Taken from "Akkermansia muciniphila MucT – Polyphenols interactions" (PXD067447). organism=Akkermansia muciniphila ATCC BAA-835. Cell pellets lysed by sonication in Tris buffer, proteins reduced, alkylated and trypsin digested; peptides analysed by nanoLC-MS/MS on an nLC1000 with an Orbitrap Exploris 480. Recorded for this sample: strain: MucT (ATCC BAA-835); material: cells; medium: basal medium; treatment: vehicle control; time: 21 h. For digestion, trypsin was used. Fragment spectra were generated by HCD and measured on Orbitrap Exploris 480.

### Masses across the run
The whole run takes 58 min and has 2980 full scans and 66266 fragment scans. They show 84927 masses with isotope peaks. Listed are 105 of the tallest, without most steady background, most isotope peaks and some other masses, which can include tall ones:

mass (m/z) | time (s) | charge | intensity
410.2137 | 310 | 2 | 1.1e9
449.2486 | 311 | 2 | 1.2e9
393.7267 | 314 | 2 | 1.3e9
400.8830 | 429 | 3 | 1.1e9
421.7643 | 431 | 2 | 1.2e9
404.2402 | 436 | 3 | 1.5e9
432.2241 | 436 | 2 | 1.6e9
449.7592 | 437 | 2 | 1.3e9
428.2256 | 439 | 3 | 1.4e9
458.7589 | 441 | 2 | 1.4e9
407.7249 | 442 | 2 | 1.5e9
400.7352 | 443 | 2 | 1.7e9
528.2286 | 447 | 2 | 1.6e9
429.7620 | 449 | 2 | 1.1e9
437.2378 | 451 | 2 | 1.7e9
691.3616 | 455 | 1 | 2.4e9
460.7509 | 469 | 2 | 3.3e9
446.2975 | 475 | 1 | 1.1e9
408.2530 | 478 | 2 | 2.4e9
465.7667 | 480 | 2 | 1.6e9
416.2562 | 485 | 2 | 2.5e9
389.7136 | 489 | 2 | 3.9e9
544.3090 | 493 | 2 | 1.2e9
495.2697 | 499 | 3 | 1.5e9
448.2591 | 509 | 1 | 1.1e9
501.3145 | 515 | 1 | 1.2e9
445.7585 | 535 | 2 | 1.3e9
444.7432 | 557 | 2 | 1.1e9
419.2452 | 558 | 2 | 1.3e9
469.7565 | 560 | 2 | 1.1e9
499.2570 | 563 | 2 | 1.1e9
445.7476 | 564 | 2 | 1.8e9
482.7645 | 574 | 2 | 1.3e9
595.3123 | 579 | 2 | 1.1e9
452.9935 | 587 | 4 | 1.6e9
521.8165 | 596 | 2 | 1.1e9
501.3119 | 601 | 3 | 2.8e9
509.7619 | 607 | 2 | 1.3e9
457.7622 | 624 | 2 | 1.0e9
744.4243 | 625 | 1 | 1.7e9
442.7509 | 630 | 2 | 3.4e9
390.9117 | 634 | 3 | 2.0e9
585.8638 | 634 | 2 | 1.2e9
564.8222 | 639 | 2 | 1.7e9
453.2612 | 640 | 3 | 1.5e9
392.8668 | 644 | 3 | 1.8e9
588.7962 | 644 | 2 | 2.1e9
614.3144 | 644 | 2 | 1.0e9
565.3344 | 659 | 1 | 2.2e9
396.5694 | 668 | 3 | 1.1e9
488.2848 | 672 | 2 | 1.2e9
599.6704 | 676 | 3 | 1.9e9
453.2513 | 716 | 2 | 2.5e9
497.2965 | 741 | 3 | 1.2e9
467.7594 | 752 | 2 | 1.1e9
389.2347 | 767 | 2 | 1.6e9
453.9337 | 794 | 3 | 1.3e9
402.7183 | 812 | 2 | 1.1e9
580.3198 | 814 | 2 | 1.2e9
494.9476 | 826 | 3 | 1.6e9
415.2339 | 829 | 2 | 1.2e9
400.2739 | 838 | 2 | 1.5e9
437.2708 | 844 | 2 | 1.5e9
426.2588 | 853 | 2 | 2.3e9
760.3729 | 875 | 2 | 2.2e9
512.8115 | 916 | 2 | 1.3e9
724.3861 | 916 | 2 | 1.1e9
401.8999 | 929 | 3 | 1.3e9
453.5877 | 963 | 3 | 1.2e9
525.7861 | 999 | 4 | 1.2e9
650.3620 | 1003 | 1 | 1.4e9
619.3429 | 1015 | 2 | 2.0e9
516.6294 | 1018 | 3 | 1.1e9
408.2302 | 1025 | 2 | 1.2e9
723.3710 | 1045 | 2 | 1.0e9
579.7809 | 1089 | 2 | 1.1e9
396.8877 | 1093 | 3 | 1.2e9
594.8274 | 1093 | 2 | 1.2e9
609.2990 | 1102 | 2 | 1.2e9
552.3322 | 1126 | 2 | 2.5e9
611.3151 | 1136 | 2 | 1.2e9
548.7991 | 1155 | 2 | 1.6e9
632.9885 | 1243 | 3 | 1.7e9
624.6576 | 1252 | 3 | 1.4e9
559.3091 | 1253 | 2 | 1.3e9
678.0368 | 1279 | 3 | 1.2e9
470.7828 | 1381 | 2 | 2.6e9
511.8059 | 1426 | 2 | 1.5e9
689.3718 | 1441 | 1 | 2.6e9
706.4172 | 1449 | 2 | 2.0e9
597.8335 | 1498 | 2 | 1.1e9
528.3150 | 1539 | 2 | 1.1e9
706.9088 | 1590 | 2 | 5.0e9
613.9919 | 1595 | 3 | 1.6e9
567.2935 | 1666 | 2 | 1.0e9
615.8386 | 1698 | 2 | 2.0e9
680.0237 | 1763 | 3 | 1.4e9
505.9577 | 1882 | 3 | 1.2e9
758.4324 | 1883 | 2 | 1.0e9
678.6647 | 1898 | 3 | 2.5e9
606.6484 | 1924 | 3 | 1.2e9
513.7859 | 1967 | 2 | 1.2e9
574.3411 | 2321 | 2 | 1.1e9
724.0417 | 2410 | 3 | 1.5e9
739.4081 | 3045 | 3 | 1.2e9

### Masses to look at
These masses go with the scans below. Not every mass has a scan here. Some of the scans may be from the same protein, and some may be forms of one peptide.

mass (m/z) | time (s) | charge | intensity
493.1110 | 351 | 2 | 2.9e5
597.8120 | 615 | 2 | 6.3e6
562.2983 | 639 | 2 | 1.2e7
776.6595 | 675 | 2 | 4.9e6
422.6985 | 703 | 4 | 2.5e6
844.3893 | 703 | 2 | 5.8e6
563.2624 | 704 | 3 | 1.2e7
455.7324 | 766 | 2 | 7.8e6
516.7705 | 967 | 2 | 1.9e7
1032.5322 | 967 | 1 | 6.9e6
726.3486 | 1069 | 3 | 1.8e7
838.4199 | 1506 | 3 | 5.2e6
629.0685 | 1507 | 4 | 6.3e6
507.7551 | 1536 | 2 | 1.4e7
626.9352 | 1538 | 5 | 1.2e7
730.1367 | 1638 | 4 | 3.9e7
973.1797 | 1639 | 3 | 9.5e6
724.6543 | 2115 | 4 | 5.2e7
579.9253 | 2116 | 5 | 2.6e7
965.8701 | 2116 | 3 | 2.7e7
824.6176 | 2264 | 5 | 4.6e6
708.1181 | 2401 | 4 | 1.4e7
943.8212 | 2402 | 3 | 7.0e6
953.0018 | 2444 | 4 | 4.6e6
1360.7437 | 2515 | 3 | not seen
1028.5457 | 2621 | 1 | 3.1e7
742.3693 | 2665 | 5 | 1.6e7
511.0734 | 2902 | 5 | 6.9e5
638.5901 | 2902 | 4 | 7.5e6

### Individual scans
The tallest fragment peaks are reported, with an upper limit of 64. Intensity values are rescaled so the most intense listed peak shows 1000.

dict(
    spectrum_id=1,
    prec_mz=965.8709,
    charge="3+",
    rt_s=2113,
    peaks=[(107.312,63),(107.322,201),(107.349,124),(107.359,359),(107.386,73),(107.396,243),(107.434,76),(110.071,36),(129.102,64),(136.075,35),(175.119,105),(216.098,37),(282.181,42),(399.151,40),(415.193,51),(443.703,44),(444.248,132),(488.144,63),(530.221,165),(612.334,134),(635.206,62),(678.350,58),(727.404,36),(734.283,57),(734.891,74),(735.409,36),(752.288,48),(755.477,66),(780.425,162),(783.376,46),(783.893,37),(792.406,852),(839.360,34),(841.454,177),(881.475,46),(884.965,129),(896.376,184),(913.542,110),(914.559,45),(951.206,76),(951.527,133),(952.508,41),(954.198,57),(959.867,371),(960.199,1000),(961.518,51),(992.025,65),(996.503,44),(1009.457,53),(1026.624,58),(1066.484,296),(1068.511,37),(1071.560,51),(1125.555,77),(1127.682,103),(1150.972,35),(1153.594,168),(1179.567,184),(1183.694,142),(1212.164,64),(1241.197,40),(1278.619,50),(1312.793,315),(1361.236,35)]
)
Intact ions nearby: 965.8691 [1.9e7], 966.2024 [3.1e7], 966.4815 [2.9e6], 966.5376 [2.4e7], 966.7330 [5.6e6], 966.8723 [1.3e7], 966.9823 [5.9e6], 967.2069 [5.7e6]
Marked peaks: y1 +R at 175.119, y7 at 755.477, y9 +GT at 913.542, y10 +L at 1026.624, y11 +T at 1127.682, y13 +GK at 1312.793, y23^2 at 1183.694, y24^2 +D at 1241.197, b3 +REE at 415.193, b4 +D at 530.221, b7^2 +RAE at 443.703, b12^2 at 678.350, b13^2 +L at 734.891, b14^2 +D at 792.406, b16^2 +GK at 884.965, b18^2 +TL at 992.025, b26^2 at 1361.236, b14-17^2 at 783.893, parent-18^3 at 959.867, parent-17^3 at 960.199, int(PIA) at 282.181
Ranked matches: {"REEDRAEILSGVLDGKTLGTPIAISVR": "very likely, 90%"}

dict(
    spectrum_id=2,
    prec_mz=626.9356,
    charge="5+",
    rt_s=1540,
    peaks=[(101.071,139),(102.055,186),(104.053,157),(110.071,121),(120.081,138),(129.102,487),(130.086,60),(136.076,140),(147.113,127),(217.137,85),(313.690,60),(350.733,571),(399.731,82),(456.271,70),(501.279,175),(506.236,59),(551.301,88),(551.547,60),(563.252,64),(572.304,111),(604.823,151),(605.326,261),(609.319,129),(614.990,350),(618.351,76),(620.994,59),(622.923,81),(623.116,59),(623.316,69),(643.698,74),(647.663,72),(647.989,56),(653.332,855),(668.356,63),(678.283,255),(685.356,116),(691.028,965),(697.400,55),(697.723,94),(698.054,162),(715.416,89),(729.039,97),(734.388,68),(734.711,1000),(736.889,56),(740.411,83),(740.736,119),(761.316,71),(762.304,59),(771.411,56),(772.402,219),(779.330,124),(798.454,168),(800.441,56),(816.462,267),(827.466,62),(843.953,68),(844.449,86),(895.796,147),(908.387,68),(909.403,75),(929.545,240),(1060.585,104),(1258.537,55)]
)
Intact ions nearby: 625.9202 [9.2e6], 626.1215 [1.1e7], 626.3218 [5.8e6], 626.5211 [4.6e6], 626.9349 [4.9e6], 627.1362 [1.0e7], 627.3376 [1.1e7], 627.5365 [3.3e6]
Marked peaks: y6^2 at 350.733, y9^2 +GED at 501.279, y15^3 at 572.304, y16^3 +Q at 614.990, y17^3 +D at 653.332, y18^3 +I at 691.028, y19^3 +M at 734.711, y20^3 +L at 772.402, y24^3 at 895.796, b7 at 715.416, b8 +T at 816.462, b9 +L at 929.545, b10 +M at 1060.585, y12-17^2 at 685.356, y13-18^2 at 734.388, b6-18^2 at 313.690, b7-18 at 697.400, b8-18 at 798.454, b8-18^2 at 399.731, b9-18^2 at 456.271, immonium Q at 101.071, immonium E at 102.055, immonium M at 104.053, immonium F at 120.081
Ranked matches: {"IGFKPTATLMIDQQTVNRDGEDARLKGR": "very likely, 90%"}

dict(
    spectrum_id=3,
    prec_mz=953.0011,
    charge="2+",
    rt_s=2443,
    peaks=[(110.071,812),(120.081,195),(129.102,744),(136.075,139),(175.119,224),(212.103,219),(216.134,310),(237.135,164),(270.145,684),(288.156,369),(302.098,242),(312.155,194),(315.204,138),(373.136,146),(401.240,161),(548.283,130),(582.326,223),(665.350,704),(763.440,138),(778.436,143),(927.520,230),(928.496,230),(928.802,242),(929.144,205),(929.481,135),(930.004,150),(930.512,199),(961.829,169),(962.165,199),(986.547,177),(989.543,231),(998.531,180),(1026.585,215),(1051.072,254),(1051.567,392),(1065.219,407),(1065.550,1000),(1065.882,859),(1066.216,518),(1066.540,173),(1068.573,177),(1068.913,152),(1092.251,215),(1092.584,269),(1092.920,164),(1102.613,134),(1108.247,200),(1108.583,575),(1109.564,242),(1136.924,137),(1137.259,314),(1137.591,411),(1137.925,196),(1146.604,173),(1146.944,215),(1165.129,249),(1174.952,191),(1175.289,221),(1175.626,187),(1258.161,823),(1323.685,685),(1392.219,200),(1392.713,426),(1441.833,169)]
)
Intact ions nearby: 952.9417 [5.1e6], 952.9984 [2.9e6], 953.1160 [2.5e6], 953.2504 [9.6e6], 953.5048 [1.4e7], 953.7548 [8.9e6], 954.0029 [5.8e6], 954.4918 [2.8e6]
Marked peaks: no assignments
Ranked matches: unassigned

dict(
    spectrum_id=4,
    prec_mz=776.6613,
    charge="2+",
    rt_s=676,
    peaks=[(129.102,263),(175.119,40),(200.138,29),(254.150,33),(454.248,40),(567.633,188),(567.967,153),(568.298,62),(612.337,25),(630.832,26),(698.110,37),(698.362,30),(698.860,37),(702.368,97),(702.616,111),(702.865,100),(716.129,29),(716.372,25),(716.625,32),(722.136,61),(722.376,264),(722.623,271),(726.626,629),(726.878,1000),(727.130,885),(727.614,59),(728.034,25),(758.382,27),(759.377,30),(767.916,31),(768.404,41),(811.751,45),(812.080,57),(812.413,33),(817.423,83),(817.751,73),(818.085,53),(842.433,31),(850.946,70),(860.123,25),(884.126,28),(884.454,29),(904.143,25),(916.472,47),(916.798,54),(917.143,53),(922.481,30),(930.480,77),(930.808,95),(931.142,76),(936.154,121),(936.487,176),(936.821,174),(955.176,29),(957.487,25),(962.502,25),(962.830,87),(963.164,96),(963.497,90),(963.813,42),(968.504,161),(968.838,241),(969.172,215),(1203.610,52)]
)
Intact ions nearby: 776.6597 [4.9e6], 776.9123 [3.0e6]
Marked peaks: no assignments
Ranked matches: no confident match

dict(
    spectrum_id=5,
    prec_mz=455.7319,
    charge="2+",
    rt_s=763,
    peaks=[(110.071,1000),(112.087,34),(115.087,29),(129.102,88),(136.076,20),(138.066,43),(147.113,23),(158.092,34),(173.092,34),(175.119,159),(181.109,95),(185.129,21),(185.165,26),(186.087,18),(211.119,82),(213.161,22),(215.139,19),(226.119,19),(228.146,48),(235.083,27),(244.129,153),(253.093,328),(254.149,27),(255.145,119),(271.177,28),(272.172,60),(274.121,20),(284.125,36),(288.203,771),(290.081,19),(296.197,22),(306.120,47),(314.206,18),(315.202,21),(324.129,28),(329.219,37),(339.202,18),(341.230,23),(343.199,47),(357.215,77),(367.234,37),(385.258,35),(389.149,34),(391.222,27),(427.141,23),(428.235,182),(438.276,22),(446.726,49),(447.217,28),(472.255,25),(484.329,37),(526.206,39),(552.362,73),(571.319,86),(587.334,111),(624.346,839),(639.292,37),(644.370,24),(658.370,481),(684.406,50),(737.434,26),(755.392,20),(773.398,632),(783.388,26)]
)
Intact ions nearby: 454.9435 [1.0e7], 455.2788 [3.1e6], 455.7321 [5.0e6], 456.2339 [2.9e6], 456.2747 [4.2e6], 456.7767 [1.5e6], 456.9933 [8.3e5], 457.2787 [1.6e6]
Marked peaks: y1 +R at 175.119, y2 +P at 272.172, y3 +L at 385.258, y4 +V at 484.329, y5 +C at 587.334, y6 +A at 658.370, y7 +D at 773.398, b2 +HD at 253.093, b3 +A at 324.129, b4 +C at 427.141, b5 +V at 526.206, b6 +L at 639.292, y1-17 at 158.092, y2-17 at 255.145, y7-18 at 755.392, b2-18 at 235.083, b3-18 at 306.120, parent-18^2 at 446.726, parent-17^2 at 447.217, int(VL-28) at 185.165, int(VL) at 213.161, int(ACV) at 274.121, int(DAC) at 290.081, int(DACV) at 389.149, immonium H at 110.071, immonium R-17 at 112.087
Ranked matches: {"HDACVLPR": "near certain, 99%"}
Apparently also in the isolation window: ARIPADIR (2+), giving b2 at 228.146, y2 at 288.203, b3 at 341.230, y5 at 571.319, b6 at 624.346, y6 at 684.406, b7 at 737.434

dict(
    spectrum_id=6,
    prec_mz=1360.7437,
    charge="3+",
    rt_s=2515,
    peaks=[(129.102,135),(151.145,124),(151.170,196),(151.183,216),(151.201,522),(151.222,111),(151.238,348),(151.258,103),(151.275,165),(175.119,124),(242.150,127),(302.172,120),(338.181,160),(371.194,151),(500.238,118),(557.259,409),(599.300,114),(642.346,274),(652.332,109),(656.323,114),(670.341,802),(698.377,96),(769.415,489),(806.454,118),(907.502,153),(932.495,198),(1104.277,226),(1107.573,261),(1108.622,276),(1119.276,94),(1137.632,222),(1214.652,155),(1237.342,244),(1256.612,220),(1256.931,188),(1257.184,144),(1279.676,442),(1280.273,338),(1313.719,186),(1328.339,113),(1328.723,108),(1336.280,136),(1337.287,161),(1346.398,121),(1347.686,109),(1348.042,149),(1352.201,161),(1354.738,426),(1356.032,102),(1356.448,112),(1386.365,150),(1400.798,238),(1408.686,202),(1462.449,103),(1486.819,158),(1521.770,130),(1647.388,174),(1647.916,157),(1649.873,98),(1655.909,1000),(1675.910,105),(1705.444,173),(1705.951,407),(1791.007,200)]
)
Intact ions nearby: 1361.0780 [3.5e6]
Marked peaks: no assignments
Ranked matches: not identified

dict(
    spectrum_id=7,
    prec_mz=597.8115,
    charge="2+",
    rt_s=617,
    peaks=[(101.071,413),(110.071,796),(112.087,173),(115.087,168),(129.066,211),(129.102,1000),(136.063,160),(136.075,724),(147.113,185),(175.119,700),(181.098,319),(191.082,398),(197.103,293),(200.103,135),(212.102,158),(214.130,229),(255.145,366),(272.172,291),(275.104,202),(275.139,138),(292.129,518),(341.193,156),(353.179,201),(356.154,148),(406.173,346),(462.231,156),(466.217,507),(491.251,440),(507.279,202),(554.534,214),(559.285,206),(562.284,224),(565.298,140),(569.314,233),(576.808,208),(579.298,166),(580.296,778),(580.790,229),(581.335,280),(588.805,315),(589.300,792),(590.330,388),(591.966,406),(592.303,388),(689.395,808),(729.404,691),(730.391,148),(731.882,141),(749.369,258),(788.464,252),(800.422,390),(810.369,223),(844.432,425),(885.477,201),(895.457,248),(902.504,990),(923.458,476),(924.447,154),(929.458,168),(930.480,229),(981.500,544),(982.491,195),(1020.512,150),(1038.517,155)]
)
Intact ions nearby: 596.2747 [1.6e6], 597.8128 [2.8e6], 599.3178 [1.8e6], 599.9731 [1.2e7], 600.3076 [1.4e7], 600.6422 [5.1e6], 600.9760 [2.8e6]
Against scan 5, this peptide measures about 284.16 Da heavier. Recurring here: that scan's y1 and y2. Shifted by that mass: that scan's b5 to 810.369 (b7 here), b6 to 923.458 (b8 here).
Marked peaks: y1 +R at 175.119, y2 +P at 272.172, y6 at 729.404, y7 +D at 844.432, y8 +H at 981.500, y8^2 at 491.251, b2 +GR at 214.130, b4 +HD at 466.217, b6^2 +AC(+71.04) at 356.154, b7 +V at 810.369, b8 +L at 923.458, b8^2 at 462.231, b9 +P at 1020.512, y2-17 at 255.145, b2-17 at 197.103, a8 at 895.457, parent-18^2 at 588.805, parent-17^2 at 589.300, immonium H at 110.071, immonium R-17 at 112.087
Ranked matches: {"GRHDAC(+71.04)VLPR": "likely, 75%"}

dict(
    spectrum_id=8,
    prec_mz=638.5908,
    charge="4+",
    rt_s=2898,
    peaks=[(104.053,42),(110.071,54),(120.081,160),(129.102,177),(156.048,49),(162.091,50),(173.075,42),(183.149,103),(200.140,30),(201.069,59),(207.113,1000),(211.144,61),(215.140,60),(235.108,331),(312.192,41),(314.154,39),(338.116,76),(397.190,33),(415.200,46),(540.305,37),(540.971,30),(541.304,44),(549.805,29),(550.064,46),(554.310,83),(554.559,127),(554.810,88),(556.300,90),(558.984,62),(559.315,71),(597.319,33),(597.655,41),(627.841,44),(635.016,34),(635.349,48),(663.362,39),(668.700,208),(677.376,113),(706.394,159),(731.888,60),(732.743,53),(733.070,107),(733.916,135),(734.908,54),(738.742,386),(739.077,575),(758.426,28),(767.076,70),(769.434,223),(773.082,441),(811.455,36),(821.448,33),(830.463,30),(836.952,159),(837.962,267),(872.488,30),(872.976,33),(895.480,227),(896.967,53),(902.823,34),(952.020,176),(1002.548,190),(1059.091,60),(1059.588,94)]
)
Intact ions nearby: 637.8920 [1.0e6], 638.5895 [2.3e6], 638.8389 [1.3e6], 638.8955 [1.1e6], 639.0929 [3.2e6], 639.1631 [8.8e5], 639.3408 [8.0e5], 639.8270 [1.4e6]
Marked peaks: y4 at 556.300, y10^2 at 627.841, y11^2 +V at 677.376, y12^2 +L at 733.916, y13^2 +A at 769.434, y14^2 +H at 837.962, y14^3 at 558.984, y15^2 +D at 895.480, y15^3 at 597.319, y16^2 +L at 952.020, y16^3 at 635.016, y17^2 +T at 1002.548, y17^3 at 668.700, y18^2 +L at 1059.091, y18^3 at 706.394, y19^3 +P at 738.742, y19^4 at 554.310, y20^3 +C at 773.082, b2 +SF at 235.108, b3 +C at 338.116, a2 at 207.113, int(CP-28) at 173.075, int(PL-28) at 183.149, int(CP) at 201.069, int(PL) at 211.144, int(LT) at 215.140, int(PLT) at 312.192, int(CPL) at 314.154, int(CPLT) at 415.200, int(PLTLD) at 540.305, immonium H at 110.071, immonium F at 120.081, y19^4 isotope at 554.559, y19^4 2nd isotope at 554.810, y14^3 isotope at 559.315, y15^3 isotope at 597.655, y16^3 isotope at 635.349, y19^3 isotope at 739.077, y18^2 isotope at 1059.588
Ranked matches: {"SFCPLTLDHALVNSIIRDFHPR": "near certain, 99%"}

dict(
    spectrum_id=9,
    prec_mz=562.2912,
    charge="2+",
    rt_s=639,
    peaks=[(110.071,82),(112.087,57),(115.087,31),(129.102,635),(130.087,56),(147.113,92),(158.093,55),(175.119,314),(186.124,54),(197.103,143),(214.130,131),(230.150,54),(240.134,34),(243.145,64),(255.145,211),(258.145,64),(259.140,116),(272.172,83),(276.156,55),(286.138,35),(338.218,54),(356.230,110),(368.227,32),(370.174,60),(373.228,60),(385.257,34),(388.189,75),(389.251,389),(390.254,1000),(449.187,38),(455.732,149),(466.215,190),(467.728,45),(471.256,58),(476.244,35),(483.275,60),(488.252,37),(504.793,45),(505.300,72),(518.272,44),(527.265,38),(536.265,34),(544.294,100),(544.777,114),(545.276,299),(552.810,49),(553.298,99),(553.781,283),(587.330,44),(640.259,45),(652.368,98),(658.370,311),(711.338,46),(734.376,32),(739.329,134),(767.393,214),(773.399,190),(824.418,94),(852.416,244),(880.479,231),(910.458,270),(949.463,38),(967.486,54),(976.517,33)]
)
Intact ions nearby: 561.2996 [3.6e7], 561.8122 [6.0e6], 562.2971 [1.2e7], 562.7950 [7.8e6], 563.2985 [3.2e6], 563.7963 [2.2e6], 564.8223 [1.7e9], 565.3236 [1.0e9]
Against scan 5, this peptide measures about 213.12 Da heavier. Shared peaks include scan 5's y1, y2, y3, y5, y6 and y7. Shifted by that mass: scan 5's b2 to 466.215 (b4 here), b4 to 640.259 (b6 here), b5 to 739.329 (b7 here), b6 to 852.416 (b8 here).
Marked peaks: y1 +R at 175.119, y2 +P at 272.172, y3 +L at 385.257, y5 +CV at 587.330, y6 +A at 658.370, y7 +D at 773.399, y8 +H at 910.458, y8^2 at 455.732, b2 +GR at 214.130, b4 +HD at 466.215, b6 +AC at 640.259, b7 +V at 739.329, b7^2 at 370.174, b8 +L at 852.416, b9 +P at 949.463, y1-17 at 158.093, y2-17 at 255.145, y3-17 at 368.227, b2-17 at 197.103, b4-17 at 449.187, a7 at 711.338, a8 at 824.418, parent-17^2 at 553.781, immonium H at 110.071, immonium R-17 at 112.087
Ranked matches: {"GRHDACVLPR": "very likely, 90%"}

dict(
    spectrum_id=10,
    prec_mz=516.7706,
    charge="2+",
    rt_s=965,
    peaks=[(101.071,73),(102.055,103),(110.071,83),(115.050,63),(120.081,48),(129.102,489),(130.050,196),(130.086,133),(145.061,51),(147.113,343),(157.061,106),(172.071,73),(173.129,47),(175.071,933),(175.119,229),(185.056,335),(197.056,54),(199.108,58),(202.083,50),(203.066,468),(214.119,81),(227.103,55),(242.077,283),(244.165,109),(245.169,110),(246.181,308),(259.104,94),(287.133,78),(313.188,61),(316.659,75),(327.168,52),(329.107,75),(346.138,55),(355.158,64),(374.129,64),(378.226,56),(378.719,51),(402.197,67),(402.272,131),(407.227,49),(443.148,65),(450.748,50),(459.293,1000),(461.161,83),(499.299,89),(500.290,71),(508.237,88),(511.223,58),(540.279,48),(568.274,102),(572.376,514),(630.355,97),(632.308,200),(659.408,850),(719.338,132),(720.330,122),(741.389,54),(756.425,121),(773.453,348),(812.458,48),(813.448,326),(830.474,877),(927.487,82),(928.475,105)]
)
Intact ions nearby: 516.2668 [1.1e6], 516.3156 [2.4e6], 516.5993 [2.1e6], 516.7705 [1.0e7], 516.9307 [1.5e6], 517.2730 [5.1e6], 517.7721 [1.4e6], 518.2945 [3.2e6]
Marked peaks: y1 +K at 147.113, y2 +V at 246.181, y4 +GV at 402.272, y5 +G at 459.293, y6 +L at 572.376, y7 +S at 659.408, y8 +N at 773.453, y9 +G at 830.474, b2 +DS at 203.066, b4 +GN at 374.129, b5 +S at 461.161, y1-18 at 129.102, y1-17 at 130.086, y8-17 at 756.425, y8-18^2 at 378.226, y8-17^2 at 378.719, y9-18 at 812.458, y9-17 at 813.448, y9-17^2 at 407.227, b2-18 at 185.056, b3-18 at 242.077, b5-18 at 443.148, a2 at 175.071, a4 at 346.138, int(GG) at 115.050, int(SG) at 145.061, int(GN) at 172.071, int(NS) at 202.083, int(GGV) at 214.119, int(SGN) at 259.104, int(GGVV) at 313.188
Ranked matches: {"DSGNSLGGVVK": "near certain, 99%"}

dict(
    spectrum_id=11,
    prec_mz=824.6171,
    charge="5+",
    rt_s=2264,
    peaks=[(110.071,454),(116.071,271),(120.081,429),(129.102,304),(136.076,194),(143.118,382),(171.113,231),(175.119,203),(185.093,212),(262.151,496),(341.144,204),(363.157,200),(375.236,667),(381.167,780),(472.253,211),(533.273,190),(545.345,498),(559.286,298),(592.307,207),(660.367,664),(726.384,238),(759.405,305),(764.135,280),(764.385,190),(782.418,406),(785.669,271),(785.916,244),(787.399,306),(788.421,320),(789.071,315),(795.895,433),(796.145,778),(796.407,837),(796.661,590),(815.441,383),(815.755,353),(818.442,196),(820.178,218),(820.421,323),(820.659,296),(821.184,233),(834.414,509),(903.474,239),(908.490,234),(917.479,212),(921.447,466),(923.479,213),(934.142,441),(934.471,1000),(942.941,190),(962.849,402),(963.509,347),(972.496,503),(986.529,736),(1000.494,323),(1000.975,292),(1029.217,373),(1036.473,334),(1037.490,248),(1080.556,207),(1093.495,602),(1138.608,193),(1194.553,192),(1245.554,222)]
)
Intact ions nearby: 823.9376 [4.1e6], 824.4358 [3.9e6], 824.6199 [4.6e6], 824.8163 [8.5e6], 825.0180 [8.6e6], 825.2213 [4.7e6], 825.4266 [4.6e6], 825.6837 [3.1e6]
Marked peaks: no assignments
Ranked matches: not identified

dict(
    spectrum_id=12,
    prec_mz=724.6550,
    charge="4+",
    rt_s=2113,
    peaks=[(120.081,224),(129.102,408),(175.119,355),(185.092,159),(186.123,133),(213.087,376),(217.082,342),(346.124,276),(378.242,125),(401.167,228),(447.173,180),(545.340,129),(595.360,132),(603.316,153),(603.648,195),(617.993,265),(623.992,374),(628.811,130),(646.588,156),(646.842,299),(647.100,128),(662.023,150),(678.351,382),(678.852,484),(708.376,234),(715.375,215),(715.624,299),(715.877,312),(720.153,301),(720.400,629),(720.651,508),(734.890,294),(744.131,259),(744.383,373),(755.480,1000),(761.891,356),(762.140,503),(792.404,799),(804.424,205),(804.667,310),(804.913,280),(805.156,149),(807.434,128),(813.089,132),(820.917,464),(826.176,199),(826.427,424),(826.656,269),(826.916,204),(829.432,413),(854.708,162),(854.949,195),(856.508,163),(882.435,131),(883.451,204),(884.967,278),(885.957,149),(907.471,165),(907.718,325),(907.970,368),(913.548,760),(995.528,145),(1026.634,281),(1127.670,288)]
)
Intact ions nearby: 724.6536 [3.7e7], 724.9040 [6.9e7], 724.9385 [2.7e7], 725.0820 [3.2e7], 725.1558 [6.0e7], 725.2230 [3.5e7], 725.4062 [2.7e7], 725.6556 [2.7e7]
The same neutral mass as scan 1, at another charge and at about the same time. Shared peaks include that scan's b13^2, b14^2, b16^2, y1, y7, y9, y10 and y11.
Marked peaks: y1 +R at 175.119, y5 at 545.340, y7 +PI at 755.480, y7^2 at 378.242, y9 +GT at 913.548, y10 +L at 1026.634, y11 +T at 1127.670, b11^2 at 628.811, b12^2 +V at 678.351, b13^2 +L at 734.890, b14^2 +D at 792.404, b15^2 +G at 820.917, b16^2 +K at 884.967, b17^3 +T at 623.992, parent-18^4 at 720.153, parent-17^4 at 720.400, b12^2 isotope at 678.852, parent-17^4 isotope at 720.651
Ranked matches: {"REEDRAEILSGVLDGKTLGTPIAISVR": "very likely, 90%"}

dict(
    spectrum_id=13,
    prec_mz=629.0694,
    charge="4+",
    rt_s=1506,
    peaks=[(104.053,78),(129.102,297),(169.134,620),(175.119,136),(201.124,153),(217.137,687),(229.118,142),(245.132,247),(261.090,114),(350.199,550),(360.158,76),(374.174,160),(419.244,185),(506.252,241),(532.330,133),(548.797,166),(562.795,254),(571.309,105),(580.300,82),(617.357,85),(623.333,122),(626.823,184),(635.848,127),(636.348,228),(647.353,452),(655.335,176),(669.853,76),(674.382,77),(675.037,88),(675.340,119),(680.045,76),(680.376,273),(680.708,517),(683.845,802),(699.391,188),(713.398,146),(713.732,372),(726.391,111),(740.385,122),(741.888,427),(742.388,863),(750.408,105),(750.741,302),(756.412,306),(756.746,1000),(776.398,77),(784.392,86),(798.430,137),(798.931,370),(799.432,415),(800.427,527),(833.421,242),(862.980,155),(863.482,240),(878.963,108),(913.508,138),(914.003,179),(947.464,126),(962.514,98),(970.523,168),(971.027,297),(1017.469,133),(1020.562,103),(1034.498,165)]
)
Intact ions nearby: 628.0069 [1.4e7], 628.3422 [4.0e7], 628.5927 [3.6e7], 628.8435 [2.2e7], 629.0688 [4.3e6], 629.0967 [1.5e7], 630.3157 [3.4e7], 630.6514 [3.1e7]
Marked peaks: y1 +R at 175.119, y3 +LM at 419.244, y4 +I at 532.330, y5 +D at 647.353, y6 +E at 776.398, y7 +G at 833.421, y8 +N at 947.464, y9 +S at 1034.498, b10^2 at 506.252, b11^2 +I at 562.795, b12^2 +Q at 626.823, b13^2 +G at 655.335, b14^2 +G at 683.845, b15^2 +I at 740.385, y9-17 at 1017.469, immonium M at 104.053
Ranked matches: {"VRTTTNHSGGIQGGISNGEDILMR": "near certain, 99%"}

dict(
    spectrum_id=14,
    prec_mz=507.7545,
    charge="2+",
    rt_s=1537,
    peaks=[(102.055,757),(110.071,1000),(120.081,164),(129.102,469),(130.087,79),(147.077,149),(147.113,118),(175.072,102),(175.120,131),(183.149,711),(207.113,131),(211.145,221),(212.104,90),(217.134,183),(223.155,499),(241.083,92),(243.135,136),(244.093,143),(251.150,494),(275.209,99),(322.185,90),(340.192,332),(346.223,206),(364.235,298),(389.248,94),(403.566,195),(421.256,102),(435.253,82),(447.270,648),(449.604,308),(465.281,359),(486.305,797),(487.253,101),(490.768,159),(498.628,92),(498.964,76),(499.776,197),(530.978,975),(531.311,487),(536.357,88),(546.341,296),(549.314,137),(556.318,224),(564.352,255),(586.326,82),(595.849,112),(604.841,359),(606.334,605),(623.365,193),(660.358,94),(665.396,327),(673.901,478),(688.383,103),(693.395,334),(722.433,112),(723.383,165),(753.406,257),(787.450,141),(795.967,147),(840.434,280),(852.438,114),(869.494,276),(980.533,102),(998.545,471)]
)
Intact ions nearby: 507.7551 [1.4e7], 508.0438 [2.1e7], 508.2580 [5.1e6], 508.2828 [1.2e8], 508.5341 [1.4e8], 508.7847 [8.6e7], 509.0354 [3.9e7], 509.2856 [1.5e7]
Marked peaks: y1 +R at 175.120, y2 +F at 322.185, y3 +V at 421.256, y4 +Q at 549.314, y5 +G at 606.334, y6 +F at 753.406, y7 +S at 840.434, b2 +SS at 175.072, b3-18 at 244.093, a2 at 147.077, immonium F at 120.081
Ranked matches: {"SSSFGQVFR": "very likely, 90%"}
Apparently also in the isolation window: HIITVEEPIEFVHPNKK (4+), giving y1 at 147.113, b2 at 251.150, y2 at 275.209, b3 at 364.235, y3 at 389.248, b4 at 465.281, y4 at 486.305, b5 at 564.352, y5 at 623.365, b6 at 693.395, y6 at 722.433, y7 at 869.494, y8 at 998.545

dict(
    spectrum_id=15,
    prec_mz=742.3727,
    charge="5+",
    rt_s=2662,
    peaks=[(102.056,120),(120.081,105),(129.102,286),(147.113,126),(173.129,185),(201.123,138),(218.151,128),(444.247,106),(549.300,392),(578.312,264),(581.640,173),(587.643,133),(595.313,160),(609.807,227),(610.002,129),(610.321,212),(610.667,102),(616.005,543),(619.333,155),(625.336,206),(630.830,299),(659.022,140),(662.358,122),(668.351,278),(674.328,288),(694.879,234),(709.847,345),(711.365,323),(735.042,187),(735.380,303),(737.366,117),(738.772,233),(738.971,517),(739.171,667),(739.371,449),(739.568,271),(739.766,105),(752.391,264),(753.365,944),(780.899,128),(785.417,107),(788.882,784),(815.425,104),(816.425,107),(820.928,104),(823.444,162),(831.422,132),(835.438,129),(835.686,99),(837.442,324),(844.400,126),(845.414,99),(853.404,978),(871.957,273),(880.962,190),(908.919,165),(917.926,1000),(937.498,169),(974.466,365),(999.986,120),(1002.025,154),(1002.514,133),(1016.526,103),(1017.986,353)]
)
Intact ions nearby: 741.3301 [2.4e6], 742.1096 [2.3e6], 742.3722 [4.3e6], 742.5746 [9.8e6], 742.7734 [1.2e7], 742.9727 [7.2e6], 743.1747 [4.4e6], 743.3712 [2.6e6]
Marked peaks: no assignments
Ranked matches: unknown

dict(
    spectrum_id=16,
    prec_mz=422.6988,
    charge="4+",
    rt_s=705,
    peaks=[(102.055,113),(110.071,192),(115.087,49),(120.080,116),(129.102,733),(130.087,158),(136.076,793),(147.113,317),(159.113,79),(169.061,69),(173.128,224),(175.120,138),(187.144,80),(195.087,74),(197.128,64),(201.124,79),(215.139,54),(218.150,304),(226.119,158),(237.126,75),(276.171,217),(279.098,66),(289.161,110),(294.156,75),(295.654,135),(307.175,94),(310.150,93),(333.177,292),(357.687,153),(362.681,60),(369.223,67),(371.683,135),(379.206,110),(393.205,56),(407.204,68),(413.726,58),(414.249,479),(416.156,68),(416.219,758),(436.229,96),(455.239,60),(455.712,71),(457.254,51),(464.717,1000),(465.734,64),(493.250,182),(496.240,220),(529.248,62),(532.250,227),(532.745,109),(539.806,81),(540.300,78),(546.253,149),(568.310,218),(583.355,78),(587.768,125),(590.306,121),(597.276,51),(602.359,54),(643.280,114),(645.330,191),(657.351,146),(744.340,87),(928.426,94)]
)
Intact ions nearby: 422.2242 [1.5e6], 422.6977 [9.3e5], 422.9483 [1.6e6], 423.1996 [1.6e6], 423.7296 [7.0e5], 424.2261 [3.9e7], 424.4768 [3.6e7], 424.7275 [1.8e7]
Marked peaks: y1 +K at 147.113, y2 +A at 218.150, y3 +D at 333.177, y4 +Y at 496.240, b6^2 at 371.683, b7^2 +A at 407.204, b8 +D at 928.426, b8^2 at 464.717, b8^3 at 310.150, b9^2 +Y at 546.253, y1-18 at 129.102, y1-17 at 130.087, y2-17 at 201.124, b6-18^2 at 362.681, b8-18^2 at 455.712, b10-18^2 at 587.768, a2 at 237.126, int(DY) at 279.098, immonium H at 110.071, immonium Y at 136.076
Ranked matches: {"TYRPSHADYTYDAK": "near certain, 99%"}
Apparently also in the isolation window: EGGFRKPGFGGR (3+), giving y1 at 175.120, y3 at 289.161, y4 at 436.229, y5 at 493.250, y6 at 590.306

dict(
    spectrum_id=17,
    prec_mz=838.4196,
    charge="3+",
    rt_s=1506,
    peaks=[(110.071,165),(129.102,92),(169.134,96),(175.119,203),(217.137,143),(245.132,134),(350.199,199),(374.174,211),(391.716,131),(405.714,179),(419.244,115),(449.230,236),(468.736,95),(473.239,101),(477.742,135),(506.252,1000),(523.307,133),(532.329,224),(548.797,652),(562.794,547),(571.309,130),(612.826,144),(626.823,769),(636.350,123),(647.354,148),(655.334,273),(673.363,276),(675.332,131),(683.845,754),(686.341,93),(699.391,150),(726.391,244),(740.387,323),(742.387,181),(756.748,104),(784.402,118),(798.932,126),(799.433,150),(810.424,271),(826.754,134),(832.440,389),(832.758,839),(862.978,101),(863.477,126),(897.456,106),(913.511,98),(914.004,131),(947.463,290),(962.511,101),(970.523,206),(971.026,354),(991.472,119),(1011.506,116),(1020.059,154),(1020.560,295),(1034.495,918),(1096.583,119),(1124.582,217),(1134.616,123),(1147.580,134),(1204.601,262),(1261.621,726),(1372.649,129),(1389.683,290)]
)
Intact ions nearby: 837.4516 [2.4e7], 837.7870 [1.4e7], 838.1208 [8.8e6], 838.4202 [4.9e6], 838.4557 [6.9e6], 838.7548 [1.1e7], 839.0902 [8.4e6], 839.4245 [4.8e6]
Same neutral mass as scan 13, at another charge and at about the same time. Recurring here: scan 13's b14^2, b15^2, y1, y3, y4, y5, y8 and y9.
Marked peaks: y1 +R at 175.119, y3 +LM at 419.244, y4 +I at 532.329, y5 +D at 647.354, y8 +NGE at 947.463, y9 +S at 1034.495, y10 +I at 1147.580, y11 +G at 1204.601, y12 +G at 1261.621, y13 +Q at 1389.683, b6 at 673.363, b7 +H at 810.424, b7^2 at 405.714, b8 +S at 897.456, b8^2 at 449.230, b9^2 +G at 477.742, b10 +G at 1011.506, b10^2 at 506.252, b11 +I at 1124.582, b11^2 at 562.794, b12^2 +Q at 626.823, b13^2 +G at 655.334, b14^2 +G at 683.845, b15^2 +I at 740.387, b20^2 at 991.472, y13-17 at 1372.649, y13-18^2 at 686.341, b9-18^2 at 468.736, b14-17^2 at 675.332, a11 at 1096.583, int(LM-28) at 217.137, int(LM) at 245.132, immonium H at 110.071
Ranked matches: {"VRTTTNHSGGIQGGISNGEDILMR": "very likely, 90%"}

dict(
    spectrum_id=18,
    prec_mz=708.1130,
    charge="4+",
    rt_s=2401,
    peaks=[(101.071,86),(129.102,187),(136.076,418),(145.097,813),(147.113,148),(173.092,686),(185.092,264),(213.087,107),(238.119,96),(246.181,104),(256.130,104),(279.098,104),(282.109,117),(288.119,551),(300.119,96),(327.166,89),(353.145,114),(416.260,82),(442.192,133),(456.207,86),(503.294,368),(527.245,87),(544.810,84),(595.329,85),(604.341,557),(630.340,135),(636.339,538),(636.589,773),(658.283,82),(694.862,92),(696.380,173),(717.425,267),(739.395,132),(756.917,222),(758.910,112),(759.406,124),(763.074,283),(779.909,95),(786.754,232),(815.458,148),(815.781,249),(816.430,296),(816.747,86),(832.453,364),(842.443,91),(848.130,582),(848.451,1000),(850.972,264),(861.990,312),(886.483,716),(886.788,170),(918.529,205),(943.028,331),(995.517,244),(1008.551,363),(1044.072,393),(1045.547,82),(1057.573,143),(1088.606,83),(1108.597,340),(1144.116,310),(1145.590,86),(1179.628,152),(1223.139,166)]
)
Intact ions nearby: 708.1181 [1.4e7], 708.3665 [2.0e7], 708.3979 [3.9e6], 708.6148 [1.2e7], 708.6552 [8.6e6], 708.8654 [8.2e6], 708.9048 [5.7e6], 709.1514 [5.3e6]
Marked peaks: y1 +K at 147.113, y2 +V at 246.181, y13^2 at 630.340, y14^2 +E at 694.862, y15^2 +K at 758.910, y16^2 +I at 815.458, y17^2 +A at 850.972, y18^2 +A at 886.483, y19^2 +I at 943.028, y20^2 +M at 1008.551, y21^2 +A at 1044.072, y21^3 at 696.380, y22^2 +E at 1108.597, y22^3 at 739.395, y23^2 +A at 1144.116, y23^3 at 763.074, y24^2 +A at 1179.628, y24^3 at 786.754, y25^2 +S at 1223.139, y26^4 +P at 636.339, b2 +TA at 173.092, b3 +D at 288.119, y1-18 at 129.102, a2 at 145.097, int(PS) at 185.092, int(DP) at 213.087, int(PSA-18) at 238.119, int(PSA) at 256.130, int(DPS-18) at 282.109, int(DPS) at 300.119, int(PSAA) at 327.166, int(PSAAE) at 456.207, int(PSAAEA) at 527.245, y26^4 isotope at 636.589, y15^2 isotope at 759.406
Ranked matches: {"TADPSAAEAMIAAIKEARDSGNSLGGVVK": "very likely, 90%"}
Apparently also in the isolation window: AGTVTEEKKPVTTVAPLLYDLTSLQR (4+), giving y3 at 416.260, y4 at 503.294, y5 at 604.341, y6 at 717.425, y7 at 832.453, y8 at 995.517

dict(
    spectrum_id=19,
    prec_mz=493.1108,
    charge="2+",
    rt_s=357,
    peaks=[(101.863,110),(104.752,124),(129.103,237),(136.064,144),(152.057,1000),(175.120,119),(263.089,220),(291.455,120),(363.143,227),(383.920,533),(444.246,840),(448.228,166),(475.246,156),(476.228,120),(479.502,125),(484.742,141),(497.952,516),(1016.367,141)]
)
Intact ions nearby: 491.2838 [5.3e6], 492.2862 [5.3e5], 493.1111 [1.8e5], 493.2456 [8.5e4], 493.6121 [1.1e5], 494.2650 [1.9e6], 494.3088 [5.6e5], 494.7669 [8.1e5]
Marked peaks: no assignments
Ranked matches: none found

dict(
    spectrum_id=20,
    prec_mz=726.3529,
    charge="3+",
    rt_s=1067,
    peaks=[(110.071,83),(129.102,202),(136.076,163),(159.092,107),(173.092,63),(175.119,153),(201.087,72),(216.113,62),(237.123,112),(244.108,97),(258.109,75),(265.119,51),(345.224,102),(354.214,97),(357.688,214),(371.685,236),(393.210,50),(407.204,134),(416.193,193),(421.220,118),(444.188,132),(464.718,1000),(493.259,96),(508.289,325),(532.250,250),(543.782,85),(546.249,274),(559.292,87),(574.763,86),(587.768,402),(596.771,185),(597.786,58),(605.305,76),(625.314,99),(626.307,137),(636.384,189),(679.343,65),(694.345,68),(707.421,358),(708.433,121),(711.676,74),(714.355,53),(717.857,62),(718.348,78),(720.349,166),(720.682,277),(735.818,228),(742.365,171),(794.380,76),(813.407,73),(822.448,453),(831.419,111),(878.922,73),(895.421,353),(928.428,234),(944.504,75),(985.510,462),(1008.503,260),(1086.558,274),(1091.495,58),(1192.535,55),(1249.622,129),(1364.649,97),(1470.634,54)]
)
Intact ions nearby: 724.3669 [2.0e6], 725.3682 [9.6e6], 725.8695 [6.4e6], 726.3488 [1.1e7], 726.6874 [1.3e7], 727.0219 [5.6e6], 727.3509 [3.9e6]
Against scan 16, this peptide measures about 489.27 Da heavier. Recurring here: scan 16's b6^2, b7^2, b8, b8^2 and b9^2. Shifted by that mass: scan 16's y1 to 636.384 (y5 here), y2 to 707.421 (y6 here), y3 to 822.448 (y7 here), y4 to 985.510 (y8 here).
Marked peaks: y1 +R at 175.119, y3 +GI at 345.224, y4 +Y at 508.289, y5 +K at 636.384, y6 +A at 707.421, y6^2 at 354.214, y7 +D at 822.448, y8 +Y at 985.510, y8^2 at 493.259, y9 +T at 1086.558, y9^2 at 543.782, y10 +Y at 1249.622, y10^2 at 625.314, y11 +D at 1364.649, y12^2 +A at 718.348, y15^2 +PSH at 878.922, b2 +TY at 265.119, b3 +R at 421.220, b5 +PS at 605.305, b6 +H at 742.365, b6^2 at 371.685, b7 +A at 813.407, b7^2 at 407.204, b8 +D at 928.428, b8^2 at 464.718, b9 +Y at 1091.495, b9^2 at 546.249, b10 +T at 1192.535, b10^2 at 596.771, b12 +YD at 1470.634, b12^2 at 735.818, b10-18^2 at 587.768, a2 at 237.123, parent-18^3 at 720.349, parent-17^3 at 720.682, immonium H at 110.071, immonium Y at 136.076
Ranked matches: {"TYRPSHADYTYDAKYGIR": "near certain, 99%"}

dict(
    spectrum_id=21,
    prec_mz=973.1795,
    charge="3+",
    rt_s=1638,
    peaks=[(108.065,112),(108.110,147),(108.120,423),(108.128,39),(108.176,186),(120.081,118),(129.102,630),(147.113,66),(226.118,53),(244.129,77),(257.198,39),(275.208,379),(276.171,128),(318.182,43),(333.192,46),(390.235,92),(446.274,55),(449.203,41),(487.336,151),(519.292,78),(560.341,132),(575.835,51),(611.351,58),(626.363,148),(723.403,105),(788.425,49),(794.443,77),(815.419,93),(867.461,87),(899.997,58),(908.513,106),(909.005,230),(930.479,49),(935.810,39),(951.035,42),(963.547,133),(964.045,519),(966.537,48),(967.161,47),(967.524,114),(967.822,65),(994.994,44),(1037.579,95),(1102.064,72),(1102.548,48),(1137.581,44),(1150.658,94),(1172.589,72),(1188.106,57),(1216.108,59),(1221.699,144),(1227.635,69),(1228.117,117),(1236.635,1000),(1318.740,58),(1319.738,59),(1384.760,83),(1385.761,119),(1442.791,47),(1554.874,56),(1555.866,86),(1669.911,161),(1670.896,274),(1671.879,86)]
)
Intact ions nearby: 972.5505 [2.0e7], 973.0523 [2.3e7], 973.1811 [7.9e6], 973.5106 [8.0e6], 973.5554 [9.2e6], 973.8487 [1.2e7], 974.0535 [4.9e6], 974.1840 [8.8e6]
Marked peaks: y1 +K at 147.113, y4 +ARL at 487.336, y7 +GED at 788.425, y14^2 at 815.419, y17^2 +MID at 994.994, y19^2 +TL at 1102.064, y20^2 +A at 1137.581, y21^2 +T at 1188.106, y22^2 +P at 1236.635, y23^3 +K at 867.461, b3 +IGF at 318.182, b4 +K at 446.274, b22^2 at 1216.108, y1-18 at 129.102, y22-18^2 at 1227.635, y22-17^2 at 1228.117, b6-18 at 626.363, int(GFK) at 333.192, immonium F at 120.081
Ranked matches: {"IGFKPTATLMIDQQTVNRDGEDARLK": "very likely, 90%"}

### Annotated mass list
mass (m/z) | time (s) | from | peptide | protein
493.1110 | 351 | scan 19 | no label | -
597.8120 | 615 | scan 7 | GRHDAC(+71.04)VLPR (uncertain) | aroC, if the peptide is right
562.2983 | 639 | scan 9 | GRHDACVLPR | aroC
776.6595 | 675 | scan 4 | no label | -
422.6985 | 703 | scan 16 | TYRPSHADYTYDAK | aroC
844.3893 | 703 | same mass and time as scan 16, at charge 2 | TYRPSHADYTYDAK | aroC
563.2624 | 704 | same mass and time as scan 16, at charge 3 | TYRPSHADYTYDAK | aroC
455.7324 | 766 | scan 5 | HDACVLPR | aroC
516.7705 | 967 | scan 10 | DSGNSLGGVVK | aroC
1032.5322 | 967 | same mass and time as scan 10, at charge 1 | DSGNSLGGVVK | aroC
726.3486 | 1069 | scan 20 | TYRPSHADYTYDAKYGIR | aroC
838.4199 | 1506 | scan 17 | VRTTTNHSGGIQGGISNGEDILMR | aroC
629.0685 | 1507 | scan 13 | VRTTTNHSGGIQGGISNGEDILMR | aroC
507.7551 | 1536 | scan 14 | SSSFGQVFR | aroC
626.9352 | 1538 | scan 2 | IGFKPTATLMIDQQTVNRDGEDARLKGR | aroC
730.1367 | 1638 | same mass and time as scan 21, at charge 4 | IGFKPTATLMIDQQTVNRDGEDARLK | aroC
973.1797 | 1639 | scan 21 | IGFKPTATLMIDQQTVNRDGEDARLK | aroC
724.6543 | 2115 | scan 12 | REEDRAEILSGVLDGKTLGTPIAISVR | aroC
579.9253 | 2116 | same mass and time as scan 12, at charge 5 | REEDRAEILSGVLDGKTLGTPIAISVR | aroC
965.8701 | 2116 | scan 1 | REEDRAEILSGVLDGKTLGTPIAISVR | aroC
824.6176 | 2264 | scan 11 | no label | -
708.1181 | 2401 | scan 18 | TADPSAAEAMIAAIKEARDSGNSLGGVVK | aroC
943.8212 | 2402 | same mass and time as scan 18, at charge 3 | TADPSAAEAMIAAIKEARDSGNSLGGVVK | aroC
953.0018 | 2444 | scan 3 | no label | -
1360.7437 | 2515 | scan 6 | no label | -
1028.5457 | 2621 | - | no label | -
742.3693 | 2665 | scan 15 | no label | -
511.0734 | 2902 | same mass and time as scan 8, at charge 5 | SFCPLTLDHALVNSIIRDFHPR | von Willebrand factor type A (B2UMP0)
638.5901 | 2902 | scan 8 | SFCPLTLDHALVNSIIRDFHPR | von Willebrand factor type A (B2UMP0)

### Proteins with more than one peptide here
- Scans 1, 2, 5, 9, 10, 12, 13, 14, 16, 17, 18, 20 and 21: 11 peptides of Chorismate synthase (aroC, B2UNJ5). These scans cover residues 2-10, 59-85, 100-117, 184-212 and 274-335 of its 361 residues. Scan 7 may belong here too.